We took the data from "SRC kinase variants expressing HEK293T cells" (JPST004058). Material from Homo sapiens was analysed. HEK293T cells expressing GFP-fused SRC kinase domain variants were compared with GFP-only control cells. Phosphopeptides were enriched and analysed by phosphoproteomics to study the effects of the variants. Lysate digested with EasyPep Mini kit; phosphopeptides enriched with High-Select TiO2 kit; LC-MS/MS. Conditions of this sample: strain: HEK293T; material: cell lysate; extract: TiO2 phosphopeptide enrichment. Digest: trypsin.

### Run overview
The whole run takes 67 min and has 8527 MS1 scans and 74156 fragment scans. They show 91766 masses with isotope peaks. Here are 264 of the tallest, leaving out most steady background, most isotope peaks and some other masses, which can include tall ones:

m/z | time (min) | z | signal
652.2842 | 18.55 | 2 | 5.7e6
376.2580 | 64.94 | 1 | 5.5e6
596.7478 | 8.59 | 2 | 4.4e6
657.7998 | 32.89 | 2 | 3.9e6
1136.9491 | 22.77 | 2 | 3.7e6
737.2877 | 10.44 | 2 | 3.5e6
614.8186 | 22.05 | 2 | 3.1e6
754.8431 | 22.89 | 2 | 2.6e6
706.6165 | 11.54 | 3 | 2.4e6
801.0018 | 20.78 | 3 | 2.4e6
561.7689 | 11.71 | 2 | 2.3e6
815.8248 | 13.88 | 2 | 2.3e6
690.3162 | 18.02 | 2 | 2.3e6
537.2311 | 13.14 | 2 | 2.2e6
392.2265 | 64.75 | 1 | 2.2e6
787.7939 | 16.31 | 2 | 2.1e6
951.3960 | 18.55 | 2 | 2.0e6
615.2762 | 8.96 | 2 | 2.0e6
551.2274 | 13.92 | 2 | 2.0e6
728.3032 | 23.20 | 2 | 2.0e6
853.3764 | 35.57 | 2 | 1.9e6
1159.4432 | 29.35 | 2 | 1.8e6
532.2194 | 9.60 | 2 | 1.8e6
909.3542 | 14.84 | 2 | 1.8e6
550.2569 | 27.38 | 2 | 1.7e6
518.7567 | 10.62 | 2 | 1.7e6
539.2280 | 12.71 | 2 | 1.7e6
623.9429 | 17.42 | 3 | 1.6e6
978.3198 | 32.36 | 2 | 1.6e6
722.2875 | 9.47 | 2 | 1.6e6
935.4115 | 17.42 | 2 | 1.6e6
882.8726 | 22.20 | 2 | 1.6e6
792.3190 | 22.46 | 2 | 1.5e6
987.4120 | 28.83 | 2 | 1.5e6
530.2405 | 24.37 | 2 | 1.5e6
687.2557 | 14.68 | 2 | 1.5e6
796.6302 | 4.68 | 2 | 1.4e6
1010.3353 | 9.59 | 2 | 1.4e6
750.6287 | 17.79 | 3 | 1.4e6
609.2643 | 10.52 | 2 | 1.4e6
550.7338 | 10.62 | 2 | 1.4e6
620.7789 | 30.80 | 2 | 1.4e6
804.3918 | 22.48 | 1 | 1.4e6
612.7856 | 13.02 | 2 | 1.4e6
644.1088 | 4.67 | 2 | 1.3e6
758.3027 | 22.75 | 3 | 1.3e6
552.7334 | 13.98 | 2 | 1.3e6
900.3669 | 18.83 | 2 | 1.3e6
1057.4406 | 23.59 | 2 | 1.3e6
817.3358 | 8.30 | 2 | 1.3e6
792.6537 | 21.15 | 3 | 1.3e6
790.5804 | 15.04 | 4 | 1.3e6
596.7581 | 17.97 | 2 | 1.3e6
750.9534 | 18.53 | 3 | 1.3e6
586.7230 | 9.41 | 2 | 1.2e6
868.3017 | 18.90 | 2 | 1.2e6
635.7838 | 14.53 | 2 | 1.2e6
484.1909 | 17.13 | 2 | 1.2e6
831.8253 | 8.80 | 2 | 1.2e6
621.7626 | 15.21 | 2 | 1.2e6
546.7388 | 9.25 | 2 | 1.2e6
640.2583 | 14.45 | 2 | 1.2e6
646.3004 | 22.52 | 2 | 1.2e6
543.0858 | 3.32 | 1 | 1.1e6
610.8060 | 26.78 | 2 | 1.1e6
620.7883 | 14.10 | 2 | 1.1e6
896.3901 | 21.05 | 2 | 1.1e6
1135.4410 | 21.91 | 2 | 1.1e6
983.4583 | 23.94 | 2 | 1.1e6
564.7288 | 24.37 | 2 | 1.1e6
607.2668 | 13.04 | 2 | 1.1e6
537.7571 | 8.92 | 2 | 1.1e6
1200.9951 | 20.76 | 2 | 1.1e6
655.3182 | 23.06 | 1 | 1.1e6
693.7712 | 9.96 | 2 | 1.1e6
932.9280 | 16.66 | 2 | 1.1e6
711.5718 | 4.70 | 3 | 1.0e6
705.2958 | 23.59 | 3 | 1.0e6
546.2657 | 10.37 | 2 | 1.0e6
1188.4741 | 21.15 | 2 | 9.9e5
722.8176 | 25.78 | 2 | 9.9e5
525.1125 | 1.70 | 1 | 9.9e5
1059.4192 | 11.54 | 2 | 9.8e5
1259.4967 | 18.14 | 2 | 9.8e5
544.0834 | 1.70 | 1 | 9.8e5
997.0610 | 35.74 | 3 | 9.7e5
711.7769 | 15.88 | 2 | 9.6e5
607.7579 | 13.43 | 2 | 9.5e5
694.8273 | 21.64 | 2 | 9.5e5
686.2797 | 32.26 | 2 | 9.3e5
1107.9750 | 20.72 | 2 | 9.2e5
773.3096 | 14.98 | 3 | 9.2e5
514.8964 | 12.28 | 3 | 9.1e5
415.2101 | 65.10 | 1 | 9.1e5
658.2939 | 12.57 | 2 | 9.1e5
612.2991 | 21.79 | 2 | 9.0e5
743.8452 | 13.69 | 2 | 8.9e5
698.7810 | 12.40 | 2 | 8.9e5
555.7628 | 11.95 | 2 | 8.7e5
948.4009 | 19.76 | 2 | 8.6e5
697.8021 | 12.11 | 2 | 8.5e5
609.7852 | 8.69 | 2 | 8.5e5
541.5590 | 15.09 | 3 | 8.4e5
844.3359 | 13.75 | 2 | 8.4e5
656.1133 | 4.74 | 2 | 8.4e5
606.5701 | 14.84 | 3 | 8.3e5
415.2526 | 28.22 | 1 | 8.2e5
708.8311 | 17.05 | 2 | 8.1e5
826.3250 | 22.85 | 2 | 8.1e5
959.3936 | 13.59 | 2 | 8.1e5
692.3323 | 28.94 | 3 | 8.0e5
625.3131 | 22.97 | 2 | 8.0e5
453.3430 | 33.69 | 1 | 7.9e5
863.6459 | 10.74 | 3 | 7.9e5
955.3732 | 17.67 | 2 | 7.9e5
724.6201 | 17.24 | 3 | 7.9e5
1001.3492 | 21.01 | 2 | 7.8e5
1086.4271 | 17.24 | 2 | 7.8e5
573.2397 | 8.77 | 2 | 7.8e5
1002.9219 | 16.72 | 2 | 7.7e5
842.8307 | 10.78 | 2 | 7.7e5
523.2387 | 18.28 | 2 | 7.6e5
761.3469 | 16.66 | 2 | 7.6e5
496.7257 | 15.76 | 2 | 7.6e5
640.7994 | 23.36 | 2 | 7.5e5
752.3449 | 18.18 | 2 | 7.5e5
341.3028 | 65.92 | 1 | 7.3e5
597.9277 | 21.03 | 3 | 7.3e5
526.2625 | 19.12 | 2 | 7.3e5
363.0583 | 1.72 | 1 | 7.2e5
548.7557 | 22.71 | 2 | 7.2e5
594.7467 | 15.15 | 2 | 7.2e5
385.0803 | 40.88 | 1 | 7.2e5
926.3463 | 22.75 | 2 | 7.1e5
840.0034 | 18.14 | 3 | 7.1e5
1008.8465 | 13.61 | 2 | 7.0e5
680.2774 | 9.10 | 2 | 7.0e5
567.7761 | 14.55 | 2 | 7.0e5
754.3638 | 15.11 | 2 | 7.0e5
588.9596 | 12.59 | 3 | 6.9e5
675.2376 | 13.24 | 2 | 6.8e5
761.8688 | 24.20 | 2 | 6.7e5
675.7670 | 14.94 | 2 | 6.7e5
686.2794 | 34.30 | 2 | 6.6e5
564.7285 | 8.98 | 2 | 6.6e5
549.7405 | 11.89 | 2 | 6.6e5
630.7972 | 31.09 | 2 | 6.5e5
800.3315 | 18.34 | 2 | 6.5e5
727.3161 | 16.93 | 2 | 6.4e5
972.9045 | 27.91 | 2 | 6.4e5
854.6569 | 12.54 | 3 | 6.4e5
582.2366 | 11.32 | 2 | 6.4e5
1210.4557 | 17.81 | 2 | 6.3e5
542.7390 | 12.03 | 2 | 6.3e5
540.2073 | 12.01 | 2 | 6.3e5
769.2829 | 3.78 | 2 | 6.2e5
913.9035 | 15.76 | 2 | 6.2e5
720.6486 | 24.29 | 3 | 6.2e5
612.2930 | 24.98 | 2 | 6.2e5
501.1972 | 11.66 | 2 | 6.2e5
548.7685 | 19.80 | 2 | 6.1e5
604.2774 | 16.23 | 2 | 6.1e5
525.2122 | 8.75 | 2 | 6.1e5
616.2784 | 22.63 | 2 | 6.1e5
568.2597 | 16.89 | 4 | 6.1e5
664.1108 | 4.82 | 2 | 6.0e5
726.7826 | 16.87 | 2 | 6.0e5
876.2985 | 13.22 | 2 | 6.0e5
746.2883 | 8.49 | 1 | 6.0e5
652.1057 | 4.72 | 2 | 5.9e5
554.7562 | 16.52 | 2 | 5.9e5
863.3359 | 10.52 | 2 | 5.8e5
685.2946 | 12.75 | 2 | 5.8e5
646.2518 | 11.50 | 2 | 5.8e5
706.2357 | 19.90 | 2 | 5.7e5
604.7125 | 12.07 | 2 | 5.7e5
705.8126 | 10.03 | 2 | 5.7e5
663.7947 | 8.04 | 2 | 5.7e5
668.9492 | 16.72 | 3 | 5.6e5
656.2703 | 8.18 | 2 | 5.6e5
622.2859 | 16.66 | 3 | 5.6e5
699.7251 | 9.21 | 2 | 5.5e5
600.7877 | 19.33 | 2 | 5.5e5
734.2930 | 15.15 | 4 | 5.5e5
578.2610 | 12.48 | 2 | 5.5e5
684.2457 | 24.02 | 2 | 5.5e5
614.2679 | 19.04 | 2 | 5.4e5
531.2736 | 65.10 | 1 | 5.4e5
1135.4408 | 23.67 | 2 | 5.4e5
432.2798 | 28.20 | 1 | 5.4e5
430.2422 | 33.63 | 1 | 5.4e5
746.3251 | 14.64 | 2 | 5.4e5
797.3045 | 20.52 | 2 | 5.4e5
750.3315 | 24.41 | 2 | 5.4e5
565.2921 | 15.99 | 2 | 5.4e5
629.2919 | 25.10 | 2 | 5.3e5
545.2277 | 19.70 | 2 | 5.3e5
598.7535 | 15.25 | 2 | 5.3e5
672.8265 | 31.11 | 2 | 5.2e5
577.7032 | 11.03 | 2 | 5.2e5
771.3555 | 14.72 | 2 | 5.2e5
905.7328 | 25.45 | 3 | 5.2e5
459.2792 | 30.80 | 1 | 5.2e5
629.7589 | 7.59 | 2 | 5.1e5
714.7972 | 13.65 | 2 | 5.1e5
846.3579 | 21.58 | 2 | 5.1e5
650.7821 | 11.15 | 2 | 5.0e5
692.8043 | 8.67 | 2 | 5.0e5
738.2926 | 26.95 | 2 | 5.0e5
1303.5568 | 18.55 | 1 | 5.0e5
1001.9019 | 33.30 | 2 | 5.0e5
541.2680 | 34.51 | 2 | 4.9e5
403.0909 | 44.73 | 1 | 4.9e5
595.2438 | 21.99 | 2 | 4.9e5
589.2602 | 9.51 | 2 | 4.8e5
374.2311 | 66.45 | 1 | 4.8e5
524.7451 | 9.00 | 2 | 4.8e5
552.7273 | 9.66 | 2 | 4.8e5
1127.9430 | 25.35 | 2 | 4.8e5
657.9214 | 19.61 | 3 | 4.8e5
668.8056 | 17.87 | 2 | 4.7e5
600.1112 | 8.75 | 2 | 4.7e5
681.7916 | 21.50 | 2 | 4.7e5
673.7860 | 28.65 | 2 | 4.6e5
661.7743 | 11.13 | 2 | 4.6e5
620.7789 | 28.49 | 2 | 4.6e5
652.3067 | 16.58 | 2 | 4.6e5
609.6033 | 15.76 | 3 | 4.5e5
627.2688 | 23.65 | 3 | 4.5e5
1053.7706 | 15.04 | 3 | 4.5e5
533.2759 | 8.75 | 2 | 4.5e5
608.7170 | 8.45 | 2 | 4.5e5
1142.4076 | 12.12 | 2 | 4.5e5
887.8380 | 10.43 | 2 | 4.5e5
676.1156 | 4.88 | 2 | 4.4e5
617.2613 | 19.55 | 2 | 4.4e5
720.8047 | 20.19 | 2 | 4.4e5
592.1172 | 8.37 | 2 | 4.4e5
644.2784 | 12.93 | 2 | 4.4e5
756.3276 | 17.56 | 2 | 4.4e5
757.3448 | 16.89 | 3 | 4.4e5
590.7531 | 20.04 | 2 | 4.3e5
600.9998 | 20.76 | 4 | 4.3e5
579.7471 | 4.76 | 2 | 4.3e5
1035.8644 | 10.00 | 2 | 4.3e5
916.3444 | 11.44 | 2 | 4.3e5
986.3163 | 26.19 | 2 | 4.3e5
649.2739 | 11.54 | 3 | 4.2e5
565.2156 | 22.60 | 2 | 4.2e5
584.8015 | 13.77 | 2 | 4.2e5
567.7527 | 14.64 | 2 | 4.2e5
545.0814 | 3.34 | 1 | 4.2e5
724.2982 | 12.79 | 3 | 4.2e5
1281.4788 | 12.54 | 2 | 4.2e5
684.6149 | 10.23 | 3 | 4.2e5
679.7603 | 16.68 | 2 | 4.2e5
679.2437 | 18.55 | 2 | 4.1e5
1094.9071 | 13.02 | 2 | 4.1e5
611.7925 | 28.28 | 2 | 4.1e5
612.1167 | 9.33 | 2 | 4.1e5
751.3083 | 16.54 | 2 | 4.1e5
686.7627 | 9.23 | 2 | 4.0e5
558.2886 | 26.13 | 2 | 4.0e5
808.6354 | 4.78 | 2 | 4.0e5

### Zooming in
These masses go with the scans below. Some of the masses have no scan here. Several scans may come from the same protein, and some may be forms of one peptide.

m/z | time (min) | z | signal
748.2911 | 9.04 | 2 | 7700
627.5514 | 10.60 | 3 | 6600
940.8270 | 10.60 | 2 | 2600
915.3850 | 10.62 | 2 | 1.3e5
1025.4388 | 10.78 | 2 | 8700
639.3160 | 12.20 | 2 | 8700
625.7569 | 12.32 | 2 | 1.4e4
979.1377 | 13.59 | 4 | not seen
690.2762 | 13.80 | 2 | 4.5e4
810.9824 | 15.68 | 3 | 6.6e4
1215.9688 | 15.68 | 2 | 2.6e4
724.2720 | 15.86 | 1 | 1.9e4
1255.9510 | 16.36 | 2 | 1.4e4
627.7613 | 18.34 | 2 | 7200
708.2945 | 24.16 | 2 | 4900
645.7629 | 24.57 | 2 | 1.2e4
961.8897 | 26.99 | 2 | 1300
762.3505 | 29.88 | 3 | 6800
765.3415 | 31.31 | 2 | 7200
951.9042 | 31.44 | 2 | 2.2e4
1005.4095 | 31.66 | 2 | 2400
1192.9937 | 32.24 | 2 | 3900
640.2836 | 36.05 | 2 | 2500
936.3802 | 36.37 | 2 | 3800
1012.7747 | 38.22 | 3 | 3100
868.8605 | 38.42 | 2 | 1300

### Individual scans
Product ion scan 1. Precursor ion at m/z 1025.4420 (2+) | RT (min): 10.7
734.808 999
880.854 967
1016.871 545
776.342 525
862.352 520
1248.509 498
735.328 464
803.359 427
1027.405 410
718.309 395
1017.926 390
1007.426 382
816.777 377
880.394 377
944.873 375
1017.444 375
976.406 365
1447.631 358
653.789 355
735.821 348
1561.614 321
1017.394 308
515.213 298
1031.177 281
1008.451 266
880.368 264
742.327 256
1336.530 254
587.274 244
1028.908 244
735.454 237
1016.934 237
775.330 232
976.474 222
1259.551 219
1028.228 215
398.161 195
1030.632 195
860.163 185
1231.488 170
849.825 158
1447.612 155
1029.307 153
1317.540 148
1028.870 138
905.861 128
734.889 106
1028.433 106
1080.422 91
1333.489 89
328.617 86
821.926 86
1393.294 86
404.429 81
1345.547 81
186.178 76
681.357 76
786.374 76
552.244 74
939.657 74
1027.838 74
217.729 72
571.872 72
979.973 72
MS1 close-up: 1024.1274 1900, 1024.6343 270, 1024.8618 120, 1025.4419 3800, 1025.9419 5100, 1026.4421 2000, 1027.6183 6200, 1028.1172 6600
Candidates, best first:
1. GPSGTDTVSGQSNSGNN[+0.9840]GNNGK (confidence 40%)
2. GPSGTDTVSGQSNSGNNGNN[+0.9840]GK (confidence 30%)
3. GPSGTDTVSGQSNSGNNGN[+0.9840]NGK (confidence 5%)
4. GPSGTDTVSGQSNSGN[+0.9840]NGNNGK (confidence 5%)
5. none of these (confidence 20%)
Protein: Trinucleotide repeat-containing gene 6B protein (TNRC6B, Q9UPQ9)
Annotated peaks (top candidate):
mz,ion
718.31,y(7)
775.33,y(8)
862.35,y(9)
976.41,y(10)
1248.51,y(13)
515.21,b(6)
1561.61,b(17)
1231.49,y(13)-NH3
1317.54,y(14)-H2O
1016.93,parent-NH3++
1017.44,parent-NH3++ isotope

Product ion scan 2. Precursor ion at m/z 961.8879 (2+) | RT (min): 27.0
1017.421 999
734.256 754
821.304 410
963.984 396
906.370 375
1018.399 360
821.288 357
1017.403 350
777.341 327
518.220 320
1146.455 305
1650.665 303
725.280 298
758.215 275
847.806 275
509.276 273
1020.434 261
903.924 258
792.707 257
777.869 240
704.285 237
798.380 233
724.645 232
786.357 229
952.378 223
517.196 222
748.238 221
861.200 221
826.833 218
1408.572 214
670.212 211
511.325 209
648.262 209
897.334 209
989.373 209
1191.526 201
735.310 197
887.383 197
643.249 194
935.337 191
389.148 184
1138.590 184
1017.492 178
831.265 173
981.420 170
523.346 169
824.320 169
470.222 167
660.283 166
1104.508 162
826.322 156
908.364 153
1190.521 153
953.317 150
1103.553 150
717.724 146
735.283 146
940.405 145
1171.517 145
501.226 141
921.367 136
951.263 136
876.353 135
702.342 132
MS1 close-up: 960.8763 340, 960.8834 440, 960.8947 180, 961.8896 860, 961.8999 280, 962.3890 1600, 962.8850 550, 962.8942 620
Candidates, best first:
1. IC[+57.0215]DQPYEPVSPY[+79.9663]SC[+57.0215]K (confidence 80%)
2. none of these (confidence 20%)
Protein: Bifunctional glutamate/proline--tRNA ligase (EPRS1, P07814), if the peptide is right
Annotated peaks:
mz,ion
734.26,y(5)
821.29,y(6)
1017.40,y(8)
1146.46,y(9)
389.15,b(3)
906.37,b(7)
1171.52,b(10)-H2O
1018.40,y(8) isotope

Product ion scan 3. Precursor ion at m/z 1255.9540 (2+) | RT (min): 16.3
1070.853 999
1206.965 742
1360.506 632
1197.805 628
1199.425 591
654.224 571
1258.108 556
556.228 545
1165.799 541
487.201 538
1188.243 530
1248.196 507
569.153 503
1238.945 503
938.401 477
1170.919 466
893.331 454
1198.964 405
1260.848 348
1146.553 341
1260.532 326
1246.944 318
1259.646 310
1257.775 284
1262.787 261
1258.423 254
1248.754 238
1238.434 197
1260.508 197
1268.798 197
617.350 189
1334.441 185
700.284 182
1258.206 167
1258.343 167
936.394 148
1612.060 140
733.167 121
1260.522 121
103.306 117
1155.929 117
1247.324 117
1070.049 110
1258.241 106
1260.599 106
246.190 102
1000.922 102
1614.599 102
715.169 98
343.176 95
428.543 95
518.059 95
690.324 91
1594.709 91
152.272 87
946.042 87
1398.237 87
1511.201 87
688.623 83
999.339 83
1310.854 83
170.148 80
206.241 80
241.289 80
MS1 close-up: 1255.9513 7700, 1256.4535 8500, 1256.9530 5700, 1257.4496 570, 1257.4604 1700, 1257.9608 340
Candidates, best first:
1. NGSLDS[+79.9663]PGKQDT[+79.9663]EEDEEEDEK (confidence 40%)
2. NGS[+79.9663]LDSPGKQDT[+79.9663]EEDEEEDEK (confidence 20%)
3. none of these (confidence 40%)
Protein: Nuclear migration protein nudC (NUDC, Q9Y266), if the peptide is right
Annotated peaks (top candidate):
mz,ion
893.33,y(7)
654.22,b(6)
936.39,b(9)
1360.51,b(12)
556.23,b(6)-H3PO4
1206.97,parent-H3PO4++
1246.94,parent-H2O++

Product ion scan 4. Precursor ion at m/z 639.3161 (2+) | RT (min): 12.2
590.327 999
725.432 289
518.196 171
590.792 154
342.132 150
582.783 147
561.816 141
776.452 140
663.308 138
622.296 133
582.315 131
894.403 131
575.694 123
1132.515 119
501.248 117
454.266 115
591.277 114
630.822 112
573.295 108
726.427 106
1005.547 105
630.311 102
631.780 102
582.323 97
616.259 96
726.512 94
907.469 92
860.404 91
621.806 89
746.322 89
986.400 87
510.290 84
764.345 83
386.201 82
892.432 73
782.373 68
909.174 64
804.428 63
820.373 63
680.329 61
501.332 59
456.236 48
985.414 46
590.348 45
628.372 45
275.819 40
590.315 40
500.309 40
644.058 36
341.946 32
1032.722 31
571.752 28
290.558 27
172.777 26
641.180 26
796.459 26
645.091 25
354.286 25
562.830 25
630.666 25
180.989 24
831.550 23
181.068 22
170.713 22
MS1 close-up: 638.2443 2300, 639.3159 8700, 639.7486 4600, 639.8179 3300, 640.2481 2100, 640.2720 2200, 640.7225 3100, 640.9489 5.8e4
Candidates, best first:
1. GSQLS[+79.9663]PQPQKK (confidence 99%)
Protein: Alpha-protein kinase 3 (ALPK3, Q96L96)
Annotated peaks:
mz,ion
500.31,y(4)
628.37,y(5)
725.43,y(6)
892.43,y(7)
386.20,b(4)
454.27,y(8)-H3PO4++
561.82,y(10)-H3PO4++
680.33,b(7)-H3PO4
985.41,b(9)-H2O
986.40,b(9)-NH3
590.33,parent-H3PO4++
630.31,parent-H2O++

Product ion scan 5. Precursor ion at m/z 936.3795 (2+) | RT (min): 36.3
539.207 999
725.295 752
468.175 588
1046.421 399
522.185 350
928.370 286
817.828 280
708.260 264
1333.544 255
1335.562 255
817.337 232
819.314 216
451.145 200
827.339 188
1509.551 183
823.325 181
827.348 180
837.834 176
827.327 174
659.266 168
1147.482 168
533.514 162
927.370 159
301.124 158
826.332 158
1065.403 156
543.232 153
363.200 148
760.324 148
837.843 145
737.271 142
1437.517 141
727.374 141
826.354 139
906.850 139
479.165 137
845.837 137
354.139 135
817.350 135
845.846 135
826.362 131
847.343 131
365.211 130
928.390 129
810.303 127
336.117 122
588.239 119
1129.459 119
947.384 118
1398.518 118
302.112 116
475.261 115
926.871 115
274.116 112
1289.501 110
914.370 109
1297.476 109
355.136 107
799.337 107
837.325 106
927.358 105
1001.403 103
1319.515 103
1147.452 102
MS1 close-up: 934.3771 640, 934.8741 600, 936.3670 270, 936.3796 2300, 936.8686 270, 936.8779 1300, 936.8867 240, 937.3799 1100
Candidates, best first:
1. AKYPDY[+79.9663]EVTWANDGY (confidence 98%)
Protein: 14 kDa phosphohistidine phosphatase (PHPT1, Q9NRX4)
Annotated peaks:
mz,ion
468.18,y(4)
539.21,y(5)
725.30,y(6)
826.33,y(7)
1297.48,y(10)
1509.55,y(12)
363.20,b(3)
1046.42,b(8)
1147.48,b(9)
1333.54,b(10)
817.34,b(13)++
845.85,b(14)++
336.12,y(3)-H2O
451.15,y(4)-NH3
522.19,y(5)-NH3
708.26,y(6)-NH3
1129.46,b(9)-H2O
837.33,b(14)-NH3++
927.37,parent-H2O++
837.83,b(14)-NH3++ isotope

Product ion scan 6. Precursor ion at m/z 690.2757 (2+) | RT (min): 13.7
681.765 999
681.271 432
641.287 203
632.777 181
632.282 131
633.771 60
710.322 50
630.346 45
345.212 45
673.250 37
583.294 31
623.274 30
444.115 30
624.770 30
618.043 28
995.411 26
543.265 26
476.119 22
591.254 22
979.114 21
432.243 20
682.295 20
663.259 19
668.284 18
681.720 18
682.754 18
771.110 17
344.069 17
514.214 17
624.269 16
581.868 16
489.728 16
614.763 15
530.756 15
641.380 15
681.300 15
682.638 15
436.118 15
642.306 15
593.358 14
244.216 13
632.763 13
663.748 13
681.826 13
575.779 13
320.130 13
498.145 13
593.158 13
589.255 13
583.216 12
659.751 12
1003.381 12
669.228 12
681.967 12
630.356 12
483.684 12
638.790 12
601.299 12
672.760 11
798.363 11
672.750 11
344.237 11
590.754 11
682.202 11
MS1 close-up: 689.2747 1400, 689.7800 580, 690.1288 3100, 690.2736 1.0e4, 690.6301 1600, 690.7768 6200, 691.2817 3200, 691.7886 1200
Candidates, best first:
1. QRS[+79.9663]MS[+79.9663]PTSTPK (confidence 80%)
2. none of these (confidence 20%)
Protein: Pre-mRNA cleavage complex 2 protein Pcf11 (PCF11, O94913), if the peptide is right
Annotated peaks:
mz,ion
345.21,y(3)
432.24,y(4)
630.35,y(6)
583.22,b(4)
641.29,parent-H3PO4++
681.27,parent-H2O++
681.77,parent-NH3++

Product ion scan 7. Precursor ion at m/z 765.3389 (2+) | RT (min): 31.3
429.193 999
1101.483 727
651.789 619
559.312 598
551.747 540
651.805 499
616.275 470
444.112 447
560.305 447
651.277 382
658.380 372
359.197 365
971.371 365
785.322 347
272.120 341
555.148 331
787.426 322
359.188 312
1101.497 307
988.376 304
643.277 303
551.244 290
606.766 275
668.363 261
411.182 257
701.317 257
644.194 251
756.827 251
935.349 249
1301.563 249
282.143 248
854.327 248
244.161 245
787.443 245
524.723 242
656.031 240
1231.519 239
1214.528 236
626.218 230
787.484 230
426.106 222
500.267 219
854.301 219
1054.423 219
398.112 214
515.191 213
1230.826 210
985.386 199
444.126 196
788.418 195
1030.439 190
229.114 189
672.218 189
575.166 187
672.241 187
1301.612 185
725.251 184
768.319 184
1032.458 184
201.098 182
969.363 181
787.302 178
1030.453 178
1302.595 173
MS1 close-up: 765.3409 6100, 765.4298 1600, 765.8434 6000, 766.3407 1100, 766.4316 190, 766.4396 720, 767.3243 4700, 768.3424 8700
Candidates, best first:
1. EVAEAY[+79.9663]EVLSDPK (confidence 99%)
Protein: DnaJ homolog subfamily B member 4 (DNAJB4, Q9UDY4)
Annotated peaks:
mz,ion
359.20,y(3)
559.31,y(5)
658.38,y(6)
787.43,y(7)
1030.45,y(8)
1101.48,y(9)
551.24,y(9)++
1301.56,y(11)
651.28,y(11)++
229.11,b(2)
429.19,b(4)
971.37,b(8)
606.77,y(10)-H2O++
282.14,b(3)-H2O
411.18,b(4)-H2O
725.25,b(6)-H2O
854.30,b(7)-H2O
756.83,parent-NH3++
426.11,internal EAY[+79.9663]-H2O
444.11,internal EAY[+79.9663]

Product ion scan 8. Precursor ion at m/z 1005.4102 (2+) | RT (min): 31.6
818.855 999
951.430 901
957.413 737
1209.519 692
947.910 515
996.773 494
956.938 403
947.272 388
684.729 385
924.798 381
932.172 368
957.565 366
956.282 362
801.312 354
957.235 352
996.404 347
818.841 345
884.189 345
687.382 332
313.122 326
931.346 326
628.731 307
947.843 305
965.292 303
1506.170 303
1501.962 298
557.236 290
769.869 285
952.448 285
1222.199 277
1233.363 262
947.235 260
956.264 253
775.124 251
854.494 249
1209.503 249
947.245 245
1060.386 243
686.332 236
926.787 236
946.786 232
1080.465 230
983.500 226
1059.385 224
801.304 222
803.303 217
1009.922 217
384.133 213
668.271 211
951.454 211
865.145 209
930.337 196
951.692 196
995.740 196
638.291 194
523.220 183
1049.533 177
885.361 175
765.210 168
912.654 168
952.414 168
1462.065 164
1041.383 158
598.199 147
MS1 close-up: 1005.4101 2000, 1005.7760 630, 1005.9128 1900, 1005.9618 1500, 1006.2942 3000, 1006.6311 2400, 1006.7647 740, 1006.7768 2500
Candidates, best first:
1. DEEPSGWEEPS[+79.9663]PQSISR (confidence 85%)
2. none of these (confidence 15%)
Protein: Trinucleotide repeat-containing gene 6B protein (TNRC6B, Q9UPQ9)
Annotated peaks:
mz,ion
687.38,y(6)
951.43,y(8)
1080.47,y(9)
1209.52,y(10)
818.86,y(14)++
947.91,y(16)++
801.30,b(7)
930.34,b(8)
1059.39,b(9)
769.87,y(14)-H3PO4++
1041.38,b(9)-H2O
996.40,parent-H2O++
557.24,internal PSGWE
1060.39,b(9) isotope

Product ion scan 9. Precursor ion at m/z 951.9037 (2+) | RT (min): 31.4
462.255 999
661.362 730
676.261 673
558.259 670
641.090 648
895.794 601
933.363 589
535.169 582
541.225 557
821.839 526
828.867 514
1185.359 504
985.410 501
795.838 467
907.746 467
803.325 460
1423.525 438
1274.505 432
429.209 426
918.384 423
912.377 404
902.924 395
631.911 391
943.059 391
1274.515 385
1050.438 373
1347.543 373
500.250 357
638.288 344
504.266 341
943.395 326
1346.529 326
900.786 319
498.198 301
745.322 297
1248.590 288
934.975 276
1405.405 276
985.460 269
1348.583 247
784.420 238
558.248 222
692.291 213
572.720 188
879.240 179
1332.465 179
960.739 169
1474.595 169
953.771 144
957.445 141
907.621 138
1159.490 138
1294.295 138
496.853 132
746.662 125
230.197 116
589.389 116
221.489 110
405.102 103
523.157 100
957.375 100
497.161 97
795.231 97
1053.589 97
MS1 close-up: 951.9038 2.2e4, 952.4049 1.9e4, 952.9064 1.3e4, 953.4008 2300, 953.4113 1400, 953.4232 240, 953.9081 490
Candidates, best first:
1. WLEEADSSTGS[+79.9663]PTSIDK (confidence 60%)
2. WLEEADSSTGSPT[+79.9663]SIDK (confidence 15%)
3. WLEEADSST[+79.9663]GSPTSIDK (confidence 5%)
4. none of these (confidence 20%)
Protein: POU domain, class 3, transcription factor 3 (POU3F3, P20264) (or a close relative), if the peptide is right
Annotated peaks (top candidate):
mz,ion
462.26,y(4)
1159.49,y(11)
1274.52,y(12)
1474.60,y(14)
429.21,b(3)
558.26,b(4)
918.38,b(8)
902.92,parent-H3PO4++
943.40,parent-NH3++

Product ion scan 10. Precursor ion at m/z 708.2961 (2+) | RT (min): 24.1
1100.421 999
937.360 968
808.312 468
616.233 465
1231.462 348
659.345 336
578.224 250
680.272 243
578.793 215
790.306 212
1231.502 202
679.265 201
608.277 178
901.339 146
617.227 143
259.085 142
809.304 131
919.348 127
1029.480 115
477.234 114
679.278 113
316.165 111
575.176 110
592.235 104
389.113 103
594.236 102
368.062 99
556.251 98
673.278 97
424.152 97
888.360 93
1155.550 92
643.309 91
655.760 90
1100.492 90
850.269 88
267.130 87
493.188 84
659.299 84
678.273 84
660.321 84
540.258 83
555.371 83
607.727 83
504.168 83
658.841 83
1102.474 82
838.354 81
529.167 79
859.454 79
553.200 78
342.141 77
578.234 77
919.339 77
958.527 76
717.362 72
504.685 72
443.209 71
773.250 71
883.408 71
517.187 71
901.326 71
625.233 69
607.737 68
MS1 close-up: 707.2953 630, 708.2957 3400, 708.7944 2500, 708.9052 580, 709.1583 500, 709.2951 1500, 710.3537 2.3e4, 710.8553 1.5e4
Candidates, best first:
1. AIMYEETTY[+79.9663]SK (confidence 99%)
Protein: DNA mismatch repair protein Msh6 (MSH6, P52701)
Annotated peaks:
mz,ion
578.22,y(4)
679.27,y(5)
808.31,y(6)
937.36,y(7)
1100.42,y(8)
1231.46,y(9)
616.23,y(9)++
316.17,b(3)
608.28,b(5)
838.35,b(7)
790.31,y(6)-H2O
919.35,y(7)-H2O
607.73,y(9)-NH3++
659.30,parent-H3PO4++
424.15,internal MYE
553.20,internal MYEE
575.18,internal ETTY[+79.9663]

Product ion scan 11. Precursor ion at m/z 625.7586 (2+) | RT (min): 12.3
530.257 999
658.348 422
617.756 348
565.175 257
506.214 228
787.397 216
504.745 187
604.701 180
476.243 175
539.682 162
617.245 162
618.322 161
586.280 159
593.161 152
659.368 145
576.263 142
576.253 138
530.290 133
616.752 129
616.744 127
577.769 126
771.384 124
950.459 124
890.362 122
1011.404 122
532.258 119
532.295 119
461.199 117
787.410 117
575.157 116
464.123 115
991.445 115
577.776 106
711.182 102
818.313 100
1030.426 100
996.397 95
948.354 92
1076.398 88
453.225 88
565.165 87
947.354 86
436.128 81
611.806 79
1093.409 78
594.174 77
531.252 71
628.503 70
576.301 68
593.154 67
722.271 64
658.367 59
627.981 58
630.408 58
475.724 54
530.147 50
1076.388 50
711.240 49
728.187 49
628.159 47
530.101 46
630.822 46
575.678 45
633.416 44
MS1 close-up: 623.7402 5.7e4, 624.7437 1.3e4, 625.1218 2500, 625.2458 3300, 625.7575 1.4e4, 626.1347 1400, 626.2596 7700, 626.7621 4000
Candidates, best first:
1. Y[+79.9663]GYEKPEER (confidence 95%)
Protein: Ubiquitin-conjugating enzyme E2 G1 (UBE2G1, P62253)
Annotated peaks:
mz,ion
530.26,y(4)
658.35,y(5)
787.40,y(6)
950.46,y(7)
464.12,b(3)
593.16,b(4)
818.31,b(6)
947.35,b(7)
1076.40,b(8)
575.16,b(4)-H2O
436.13,a(3)
565.17,a(4)
616.75,parent-H2O++
617.25,parent-NH3++
948.35,b(7) isotope

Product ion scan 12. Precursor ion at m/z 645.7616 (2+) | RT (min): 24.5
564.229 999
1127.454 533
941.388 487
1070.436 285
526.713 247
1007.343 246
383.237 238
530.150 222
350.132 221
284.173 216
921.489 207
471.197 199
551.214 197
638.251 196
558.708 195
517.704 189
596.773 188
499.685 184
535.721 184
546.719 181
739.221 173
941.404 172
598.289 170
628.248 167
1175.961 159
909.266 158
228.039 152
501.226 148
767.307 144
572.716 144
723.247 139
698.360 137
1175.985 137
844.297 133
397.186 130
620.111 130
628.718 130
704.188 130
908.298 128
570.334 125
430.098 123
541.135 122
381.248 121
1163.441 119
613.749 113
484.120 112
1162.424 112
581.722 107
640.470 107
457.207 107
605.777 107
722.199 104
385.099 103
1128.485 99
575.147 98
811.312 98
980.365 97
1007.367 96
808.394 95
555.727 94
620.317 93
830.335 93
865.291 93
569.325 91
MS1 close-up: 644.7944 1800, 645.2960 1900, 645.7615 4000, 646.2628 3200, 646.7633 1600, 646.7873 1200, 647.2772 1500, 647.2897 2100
Candidates, best first:
1. YGEY[+79.9663]EWVHK (confidence 99%)
Protein: Ribosome production factor 1 (RPF1, Q9H9Y2)
Annotated peaks:
mz,ion
284.17,y(2)
383.24,y(3)
569.33,y(4)
698.36,y(5)
941.39,y(6)
471.20,y(6)++
1070.44,y(7)
535.72,y(7)++
1127.45,y(8)
564.23,y(8)++
350.13,b(3)
722.20,b(5)
908.30,b(6)
1007.34,b(7)
572.72,b(8)++
526.71,y(7)-H2O++
555.73,y(8)-NH3++
575.15,b(4)-H2O
704.19,b(5)-H2O
596.77,parent-H3PO4++
430.10,internal GEY[+79.9663]

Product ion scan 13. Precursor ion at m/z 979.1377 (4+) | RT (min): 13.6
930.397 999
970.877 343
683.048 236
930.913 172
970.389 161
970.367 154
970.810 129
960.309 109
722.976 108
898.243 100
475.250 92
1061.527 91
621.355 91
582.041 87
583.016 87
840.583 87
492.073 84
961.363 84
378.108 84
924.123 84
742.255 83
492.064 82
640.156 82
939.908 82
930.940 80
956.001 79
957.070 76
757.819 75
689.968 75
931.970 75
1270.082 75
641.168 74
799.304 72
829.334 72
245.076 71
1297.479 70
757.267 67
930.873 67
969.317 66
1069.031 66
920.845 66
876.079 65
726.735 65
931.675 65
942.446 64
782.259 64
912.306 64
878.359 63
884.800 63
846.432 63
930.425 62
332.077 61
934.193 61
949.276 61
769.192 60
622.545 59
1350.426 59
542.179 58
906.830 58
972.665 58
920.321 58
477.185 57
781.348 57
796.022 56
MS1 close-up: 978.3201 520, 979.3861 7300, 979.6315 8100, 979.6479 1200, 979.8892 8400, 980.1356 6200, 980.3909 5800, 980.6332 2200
Candidates, best first: unknown

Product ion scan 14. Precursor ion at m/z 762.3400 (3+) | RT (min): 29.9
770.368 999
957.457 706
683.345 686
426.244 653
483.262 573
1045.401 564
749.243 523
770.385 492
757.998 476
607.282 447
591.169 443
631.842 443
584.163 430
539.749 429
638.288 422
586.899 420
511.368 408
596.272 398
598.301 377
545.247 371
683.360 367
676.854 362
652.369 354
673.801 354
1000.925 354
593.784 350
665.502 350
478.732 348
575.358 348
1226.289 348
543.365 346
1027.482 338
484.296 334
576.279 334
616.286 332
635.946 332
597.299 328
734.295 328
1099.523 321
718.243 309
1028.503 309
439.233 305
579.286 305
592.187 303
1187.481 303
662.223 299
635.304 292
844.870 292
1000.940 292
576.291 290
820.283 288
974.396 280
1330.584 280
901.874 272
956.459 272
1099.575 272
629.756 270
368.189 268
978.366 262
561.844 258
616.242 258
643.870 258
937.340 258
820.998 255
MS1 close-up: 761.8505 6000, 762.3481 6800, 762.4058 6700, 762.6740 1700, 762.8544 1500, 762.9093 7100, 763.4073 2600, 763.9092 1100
Candidates, best first:
1. AAAAPGASPS[+79.9663]PGGDAAWSEAGPGPR (confidence 75%)
2. AAAAPGAS[+79.9663]PSPGGDAAWSEAGPGPR (confidence 15%)
Protein: DNA mismatch repair protein Msh6 (MSH6, P52701)
Annotated peaks (top candidate):
mz,ion
426.24,y(4)
483.26,y(5)
683.35,y(7)
770.39,y(8)
956.46,y(9)
478.73,y(9)++
1027.48,y(10)
607.28,y(12)++
844.87,y(17)++
1000.93,y(21)++
439.23,b(6)
597.30,b(8)
1187.48,b(14)
579.29,b(8)-H2O

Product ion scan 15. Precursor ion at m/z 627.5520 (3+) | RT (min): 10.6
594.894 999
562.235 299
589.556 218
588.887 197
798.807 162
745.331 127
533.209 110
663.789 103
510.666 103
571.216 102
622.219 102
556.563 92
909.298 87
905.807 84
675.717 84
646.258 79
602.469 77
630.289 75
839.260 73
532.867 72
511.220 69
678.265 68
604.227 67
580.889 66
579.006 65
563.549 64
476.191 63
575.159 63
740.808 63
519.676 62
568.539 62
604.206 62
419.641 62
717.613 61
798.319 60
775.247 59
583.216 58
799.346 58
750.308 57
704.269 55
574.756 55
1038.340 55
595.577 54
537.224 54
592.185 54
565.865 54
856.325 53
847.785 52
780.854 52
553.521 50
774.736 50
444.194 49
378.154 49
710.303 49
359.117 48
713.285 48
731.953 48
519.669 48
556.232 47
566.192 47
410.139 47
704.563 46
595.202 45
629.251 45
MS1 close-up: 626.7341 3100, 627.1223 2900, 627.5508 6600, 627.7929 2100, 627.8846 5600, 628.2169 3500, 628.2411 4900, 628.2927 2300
Candidates, best first:
1. ADGDS[+79.9663]KGS[+79.9663]EEVDSHC[+57.0215]K (confidence 99%)
Protein: Ribosomal biogenesis protein LAS1L (LAS1L, Q9Y4W2)
Annotated peaks:
mz,ion
444.19,y(3)
646.26,y(5)
745.33,y(6)
678.27,y(11)++
847.79,y(14)++
359.12,b(4)
798.81,y(14)-H3PO4++
856.33,y(15)-H3PO4++
556.23,b(6)-H3PO4
909.30,b(9)-H3PO4
1038.34,b(10)-H3PO4
519.68,b(10)-H3PO4++
594.89,parent-H3PO4+++

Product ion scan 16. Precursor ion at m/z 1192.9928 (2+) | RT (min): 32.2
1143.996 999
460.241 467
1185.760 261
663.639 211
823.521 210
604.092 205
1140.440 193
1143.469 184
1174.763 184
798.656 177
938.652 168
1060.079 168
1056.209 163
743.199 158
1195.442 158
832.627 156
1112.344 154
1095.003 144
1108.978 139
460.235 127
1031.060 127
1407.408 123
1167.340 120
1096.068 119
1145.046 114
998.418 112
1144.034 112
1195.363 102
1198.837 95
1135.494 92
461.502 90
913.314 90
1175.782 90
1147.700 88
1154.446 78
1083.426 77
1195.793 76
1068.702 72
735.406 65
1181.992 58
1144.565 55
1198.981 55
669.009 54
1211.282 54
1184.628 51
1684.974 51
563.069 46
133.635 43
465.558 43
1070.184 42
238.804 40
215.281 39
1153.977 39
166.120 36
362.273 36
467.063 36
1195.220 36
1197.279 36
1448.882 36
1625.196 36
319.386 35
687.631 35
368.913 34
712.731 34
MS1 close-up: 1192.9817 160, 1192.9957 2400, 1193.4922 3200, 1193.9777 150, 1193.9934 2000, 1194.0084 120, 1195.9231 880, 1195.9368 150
Candidates, best first:
1. VIS[+79.9663]DSESDIGGS[+79.9663]DVEFKPDTK (confidence 40%)
2. VISDS[+79.9663]ESDIGGS[+79.9663]DVEFKPDTK (confidence 25%)
3. VISDSES[+79.9663]DIGGS[+79.9663]DVEFKPDTK (confidence 25%)
Protein: DNA mismatch repair protein Msh6 (MSH6, P52701)
Annotated peaks (top candidate):
mz,ion
460.24,y(4)
735.41,y(6)
1143.47,y(20)++
913.31,b(8)
1083.43,b(10)
1140.44,b(11)
1144.00,parent-H3PO4++

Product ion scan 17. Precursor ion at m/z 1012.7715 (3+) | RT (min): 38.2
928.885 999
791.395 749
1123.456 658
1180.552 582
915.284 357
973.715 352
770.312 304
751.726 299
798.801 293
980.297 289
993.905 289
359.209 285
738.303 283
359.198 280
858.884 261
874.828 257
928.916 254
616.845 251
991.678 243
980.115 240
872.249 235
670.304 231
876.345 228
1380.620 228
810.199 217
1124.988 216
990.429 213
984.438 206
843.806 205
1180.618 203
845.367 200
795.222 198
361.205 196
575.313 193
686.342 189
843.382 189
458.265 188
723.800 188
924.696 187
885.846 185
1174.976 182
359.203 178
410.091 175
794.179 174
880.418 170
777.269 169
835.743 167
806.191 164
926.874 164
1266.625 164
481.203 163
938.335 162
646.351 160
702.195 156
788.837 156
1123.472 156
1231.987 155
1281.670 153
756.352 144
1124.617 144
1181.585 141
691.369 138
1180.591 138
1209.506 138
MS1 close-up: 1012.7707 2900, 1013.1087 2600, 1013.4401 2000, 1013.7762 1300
Candidates, best first:
1. GIQLYDTPYEPEGQSVDS[+79.9663]DSESTVSPR (confidence 40%)
2. GIQLYDTPYEPEGQSVDSDS[+79.9663]ESTVSPR (confidence 30%)
3. GIQLYDTPYEPEGQS[+79.9663]VDSDSESTVSPR (confidence 20%)
Protein: SH2 domain-containing adapter protein B (SHB, Q15464)
Annotated peaks (top candidate):
mz,ion
359.20,y(3)
458.27,y(4)
646.35,y(6)
928.89,y(17)++
1123.46,y(20)++
575.31,b(5)
791.40,b(7)
1180.55,b(10)
1124.99,y(21)-H3PO4++
980.12,parent-H3PO4+++

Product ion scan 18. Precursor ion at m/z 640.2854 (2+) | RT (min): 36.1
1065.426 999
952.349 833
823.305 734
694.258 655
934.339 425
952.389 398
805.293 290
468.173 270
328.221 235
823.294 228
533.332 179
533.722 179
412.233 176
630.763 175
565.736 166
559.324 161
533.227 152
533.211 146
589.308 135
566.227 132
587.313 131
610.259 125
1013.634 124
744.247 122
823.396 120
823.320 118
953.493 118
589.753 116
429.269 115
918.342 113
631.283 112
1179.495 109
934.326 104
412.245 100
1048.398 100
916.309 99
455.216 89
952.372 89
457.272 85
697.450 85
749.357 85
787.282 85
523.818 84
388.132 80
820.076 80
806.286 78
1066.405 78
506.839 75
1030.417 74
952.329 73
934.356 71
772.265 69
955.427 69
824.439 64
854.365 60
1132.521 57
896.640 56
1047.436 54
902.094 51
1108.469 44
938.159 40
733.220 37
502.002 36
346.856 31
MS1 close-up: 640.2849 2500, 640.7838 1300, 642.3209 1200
Candidates, best first:
1. TLLEEEY[+79.9663]FR (confidence 99%)
Protein: DNA mismatch repair protein Msh6 (MSH6, P52701)
Annotated peaks:
mz,ion
694.26,y(4)
823.31,y(5)
952.35,y(6)
1065.43,y(7)
533.21,y(7)++
589.75,y(8)++
328.22,b(3)
457.27,b(4)
805.29,y(5)-H2O
806.29,y(5)-NH3
934.34,y(6)-H2O
1047.44,y(7)-H2O
1048.40,y(7)-NH3
429.27,a(4)
631.28,parent-H2O++
388.13,internal EEE

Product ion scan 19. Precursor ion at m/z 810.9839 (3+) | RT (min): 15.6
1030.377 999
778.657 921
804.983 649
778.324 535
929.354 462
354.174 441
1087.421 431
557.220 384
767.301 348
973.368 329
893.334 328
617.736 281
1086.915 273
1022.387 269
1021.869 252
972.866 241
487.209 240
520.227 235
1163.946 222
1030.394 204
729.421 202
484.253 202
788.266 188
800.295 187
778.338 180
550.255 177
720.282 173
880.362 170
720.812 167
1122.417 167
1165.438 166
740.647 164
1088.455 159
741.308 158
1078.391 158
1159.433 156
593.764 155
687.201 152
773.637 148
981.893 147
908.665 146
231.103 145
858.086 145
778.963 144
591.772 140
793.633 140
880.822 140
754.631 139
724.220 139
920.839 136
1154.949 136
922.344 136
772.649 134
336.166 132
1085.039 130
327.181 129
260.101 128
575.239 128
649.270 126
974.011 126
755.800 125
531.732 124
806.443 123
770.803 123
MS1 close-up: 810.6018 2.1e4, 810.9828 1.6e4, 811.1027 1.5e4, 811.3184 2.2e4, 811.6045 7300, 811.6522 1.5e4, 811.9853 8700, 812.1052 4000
Candidates, best first:
1. NGSLDSPGKQDT[+79.9663]EEDEEEDEK (confidence 99%)
Protein: Nuclear migration protein nudC (NUDC, Q9Y266)
Annotated peaks:
mz,ion
520.23,y(4)
649.27,y(5)
778.32,y(6)
893.33,y(7)
1022.39,y(8)
788.27,y(12)++
880.82,y(14)++
929.35,y(15)++
972.87,y(16)++
1030.38,y(17)++
1086.92,y(18)++
487.21,b(5)
550.26,b(11)++
1078.39,b(19)++
617.74,y(10)-H3PO4++
880.36,y(15)-H3PO4++
920.84,y(15)-NH3++
1021.87,y(17)-NH3++
354.17,b(4)-H2O
557.22,b(6)-NH3
591.77,b(12)-H3PO4++
720.81,b(14)-H3PO4++
804.98,parent-H2O+++
973.37,y(16)++ isotope
1087.42,y(18)++ isotope

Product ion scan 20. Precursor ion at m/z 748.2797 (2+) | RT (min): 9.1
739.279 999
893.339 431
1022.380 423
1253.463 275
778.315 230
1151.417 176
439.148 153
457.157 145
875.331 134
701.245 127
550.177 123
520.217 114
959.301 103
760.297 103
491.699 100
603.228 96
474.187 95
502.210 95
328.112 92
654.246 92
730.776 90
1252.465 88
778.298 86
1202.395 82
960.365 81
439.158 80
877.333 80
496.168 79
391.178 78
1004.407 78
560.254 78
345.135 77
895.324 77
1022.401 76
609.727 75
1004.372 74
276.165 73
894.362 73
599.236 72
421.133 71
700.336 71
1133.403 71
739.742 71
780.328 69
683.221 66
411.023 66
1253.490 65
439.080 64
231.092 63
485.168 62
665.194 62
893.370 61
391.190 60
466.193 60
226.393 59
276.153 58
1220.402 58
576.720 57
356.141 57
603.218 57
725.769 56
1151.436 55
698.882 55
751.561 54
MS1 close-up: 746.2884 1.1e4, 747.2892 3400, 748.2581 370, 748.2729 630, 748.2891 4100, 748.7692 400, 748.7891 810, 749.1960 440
Against scan 19, the neutral mass is about 935.39 Da lighter. Recurring here: that scan's y(4), y(6), y(7) and y(8).
Candidates, best first:
1. QDTEEDEEEDEK (confidence 99%)
Protein: Nuclear migration protein nudC (NUDC, Q9Y266)
Annotated peaks:
mz,ion
276.15,y(2)
391.18,y(3)
520.22,y(4)
778.32,y(6)
893.34,y(7)
1022.38,y(8)
1151.42,y(9)
1252.47,y(10)
345.14,b(3)
474.19,b(4)
603.23,b(5)
1220.40,b(10)
502.21,y(4)-H2O
760.30,y(6)-H2O
875.33,y(7)-H2O
1004.37,y(8)-H2O
1133.40,y(9)-H2O
328.11,b(3)-NH3
457.16,b(4)-NH3
959.30,b(8)-NH3
1202.40,b(10)-H2O
739.28,parent-H2O++

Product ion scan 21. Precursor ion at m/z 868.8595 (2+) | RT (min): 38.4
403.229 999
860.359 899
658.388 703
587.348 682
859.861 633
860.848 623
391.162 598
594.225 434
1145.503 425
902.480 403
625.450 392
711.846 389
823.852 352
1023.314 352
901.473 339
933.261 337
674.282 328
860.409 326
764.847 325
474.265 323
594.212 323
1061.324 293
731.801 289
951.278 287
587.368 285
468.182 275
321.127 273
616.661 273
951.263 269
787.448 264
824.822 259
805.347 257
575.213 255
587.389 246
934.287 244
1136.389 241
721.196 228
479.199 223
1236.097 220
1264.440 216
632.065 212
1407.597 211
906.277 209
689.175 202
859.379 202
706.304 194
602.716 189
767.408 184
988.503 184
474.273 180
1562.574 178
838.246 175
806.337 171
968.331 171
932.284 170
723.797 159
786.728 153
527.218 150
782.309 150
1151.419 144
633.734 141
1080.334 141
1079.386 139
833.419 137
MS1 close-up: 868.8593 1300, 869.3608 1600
Candidates, best first:
1. AGFDSDY[+79.9663]DQALADIR (confidence 90%)
2. AGFDS[+79.9663]DYDQALADIR (confidence 5%)
Protein: DNA mismatch repair protein Msh6 (MSH6, P52701)
Annotated peaks (top candidate):
mz,ion
403.23,y(3)
474.27,y(4)
587.35,y(5)
658.39,y(6)
901.47,y(8)
391.16,b(4)
951.28,b(8)
824.82,y(14)-NH3++
575.21,b(6)-H2O
933.26,b(8)-H2O
1061.32,b(9)-H2O
859.86,parent-H2O++
860.36,parent-NH3++

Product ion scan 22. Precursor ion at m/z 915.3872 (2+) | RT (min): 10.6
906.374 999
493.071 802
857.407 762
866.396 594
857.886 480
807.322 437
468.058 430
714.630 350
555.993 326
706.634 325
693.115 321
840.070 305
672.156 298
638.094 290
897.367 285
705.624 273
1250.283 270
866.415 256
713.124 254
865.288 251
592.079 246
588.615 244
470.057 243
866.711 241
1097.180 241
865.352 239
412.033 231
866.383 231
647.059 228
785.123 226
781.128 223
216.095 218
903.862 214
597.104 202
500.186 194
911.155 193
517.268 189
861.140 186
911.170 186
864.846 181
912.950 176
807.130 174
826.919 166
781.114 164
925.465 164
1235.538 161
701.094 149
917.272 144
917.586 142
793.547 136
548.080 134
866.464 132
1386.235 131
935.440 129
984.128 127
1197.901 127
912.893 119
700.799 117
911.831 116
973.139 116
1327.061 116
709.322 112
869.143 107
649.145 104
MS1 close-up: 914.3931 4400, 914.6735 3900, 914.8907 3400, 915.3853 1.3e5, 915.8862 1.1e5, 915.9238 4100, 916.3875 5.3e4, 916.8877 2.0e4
Candidates, best first: unidentified

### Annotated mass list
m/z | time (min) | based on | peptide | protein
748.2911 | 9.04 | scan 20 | QDTEEDEEEDEK | NUDC
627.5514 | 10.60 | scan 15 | ADGDS[+79.9663]KGS[+79.9663]EEVDSHC[+57.0215]K | LAS1L
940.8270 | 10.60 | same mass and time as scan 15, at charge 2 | ADGDS[+79.9663]KGS[+79.9663]EEVDSHC[+57.0215]K | LAS1L
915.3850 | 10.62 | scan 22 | unknown | -
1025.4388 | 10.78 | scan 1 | GPSGTDTVSGQSNSGNN[+0.9840]GNNGK (site uncertain) | TNRC6B
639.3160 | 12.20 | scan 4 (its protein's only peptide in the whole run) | GSQLS[+79.9663]PQPQKK | ALPK3 (rests on one peptide)
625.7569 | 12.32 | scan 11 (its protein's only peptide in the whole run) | Y[+79.9663]GYEKPEER | UBE2G1 (rests on one peptide)
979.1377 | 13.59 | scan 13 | unknown | -
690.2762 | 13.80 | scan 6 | QRS[+79.9663]MS[+79.9663]PTSTPK (uncertain) | PCF11, if the peptide is right
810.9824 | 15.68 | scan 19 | NGSLDSPGKQDT[+79.9663]EEDEEEDEK | NUDC
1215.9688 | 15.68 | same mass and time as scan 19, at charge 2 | NGSLDSPGKQDT[+79.9663]EEDEEEDEK | NUDC
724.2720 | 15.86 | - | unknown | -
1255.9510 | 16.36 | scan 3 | NGSLDS[+79.9663]PGKQDT[+79.9663]EEDEEEDEK (only a guess) | NUDC, if the peptide is right
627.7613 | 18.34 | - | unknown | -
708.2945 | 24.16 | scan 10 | AIMYEETTY[+79.9663]SK | MSH6
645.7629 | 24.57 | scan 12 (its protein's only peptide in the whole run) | YGEY[+79.9663]EWVHK | RPF1 (rests on one peptide)
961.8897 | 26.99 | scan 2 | IC[+57.0215]DQPYEPVSPY[+79.9663]SC[+57.0215]K (uncertain) | EPRS1, if the peptide is right
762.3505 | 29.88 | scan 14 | AAAAPGASPS[+79.9663]PGGDAAWSEAGPGPR (site uncertain) | MSH6
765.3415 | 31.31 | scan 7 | EVAEAY[+79.9663]EVLSDPK | DNAJB4
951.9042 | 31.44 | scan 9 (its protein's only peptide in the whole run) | WLEEADSSTGS[+79.9663]PTSIDK (uncertain) | POU3F3 (or a close relative), if the peptide is right (rests on one peptide)
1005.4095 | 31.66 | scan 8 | DEEPSGWEEPS[+79.9663]PQSISR | TNRC6B
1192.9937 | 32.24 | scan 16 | VIS[+79.9663]DSESDIGGS[+79.9663]DVEFKPDTK (site uncertain) | MSH6
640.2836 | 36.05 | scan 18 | TLLEEEY[+79.9663]FR | MSH6
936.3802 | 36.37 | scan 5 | AKYPDY[+79.9663]EVTWANDGY | PHPT1
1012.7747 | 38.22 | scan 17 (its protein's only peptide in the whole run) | GIQLYDTPYEPEGQSVDS[+79.9663]DSESTVSPR (site uncertain) | SHB (rests on one peptide)
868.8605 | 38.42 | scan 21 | AGFDSDY[+79.9663]DQALADIR (site uncertain) | MSH6

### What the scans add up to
- Scans 1 and 8: 2 peptides of Trinucleotide repeat-containing gene 6B protein (TNRC6B, Q9UPQ9). These scans cover residues 430-451 and 869-885 of its 1833 residues.
- Scans 10, 14, 16, 18 and 21: 5 peptides of DNA mismatch repair protein Msh6 (MSH6, P52701). These scans cover residues 34-58, 250-270, 636-644, 842-852 and 931-945 of its 1360 residues.
- Scans 19 and 20: 2 peptides of Nuclear migration protein nudC (NUDC, Q9Y266). These scans cover residues 134-154 of its 331 residues. Scan 3 may belong here too.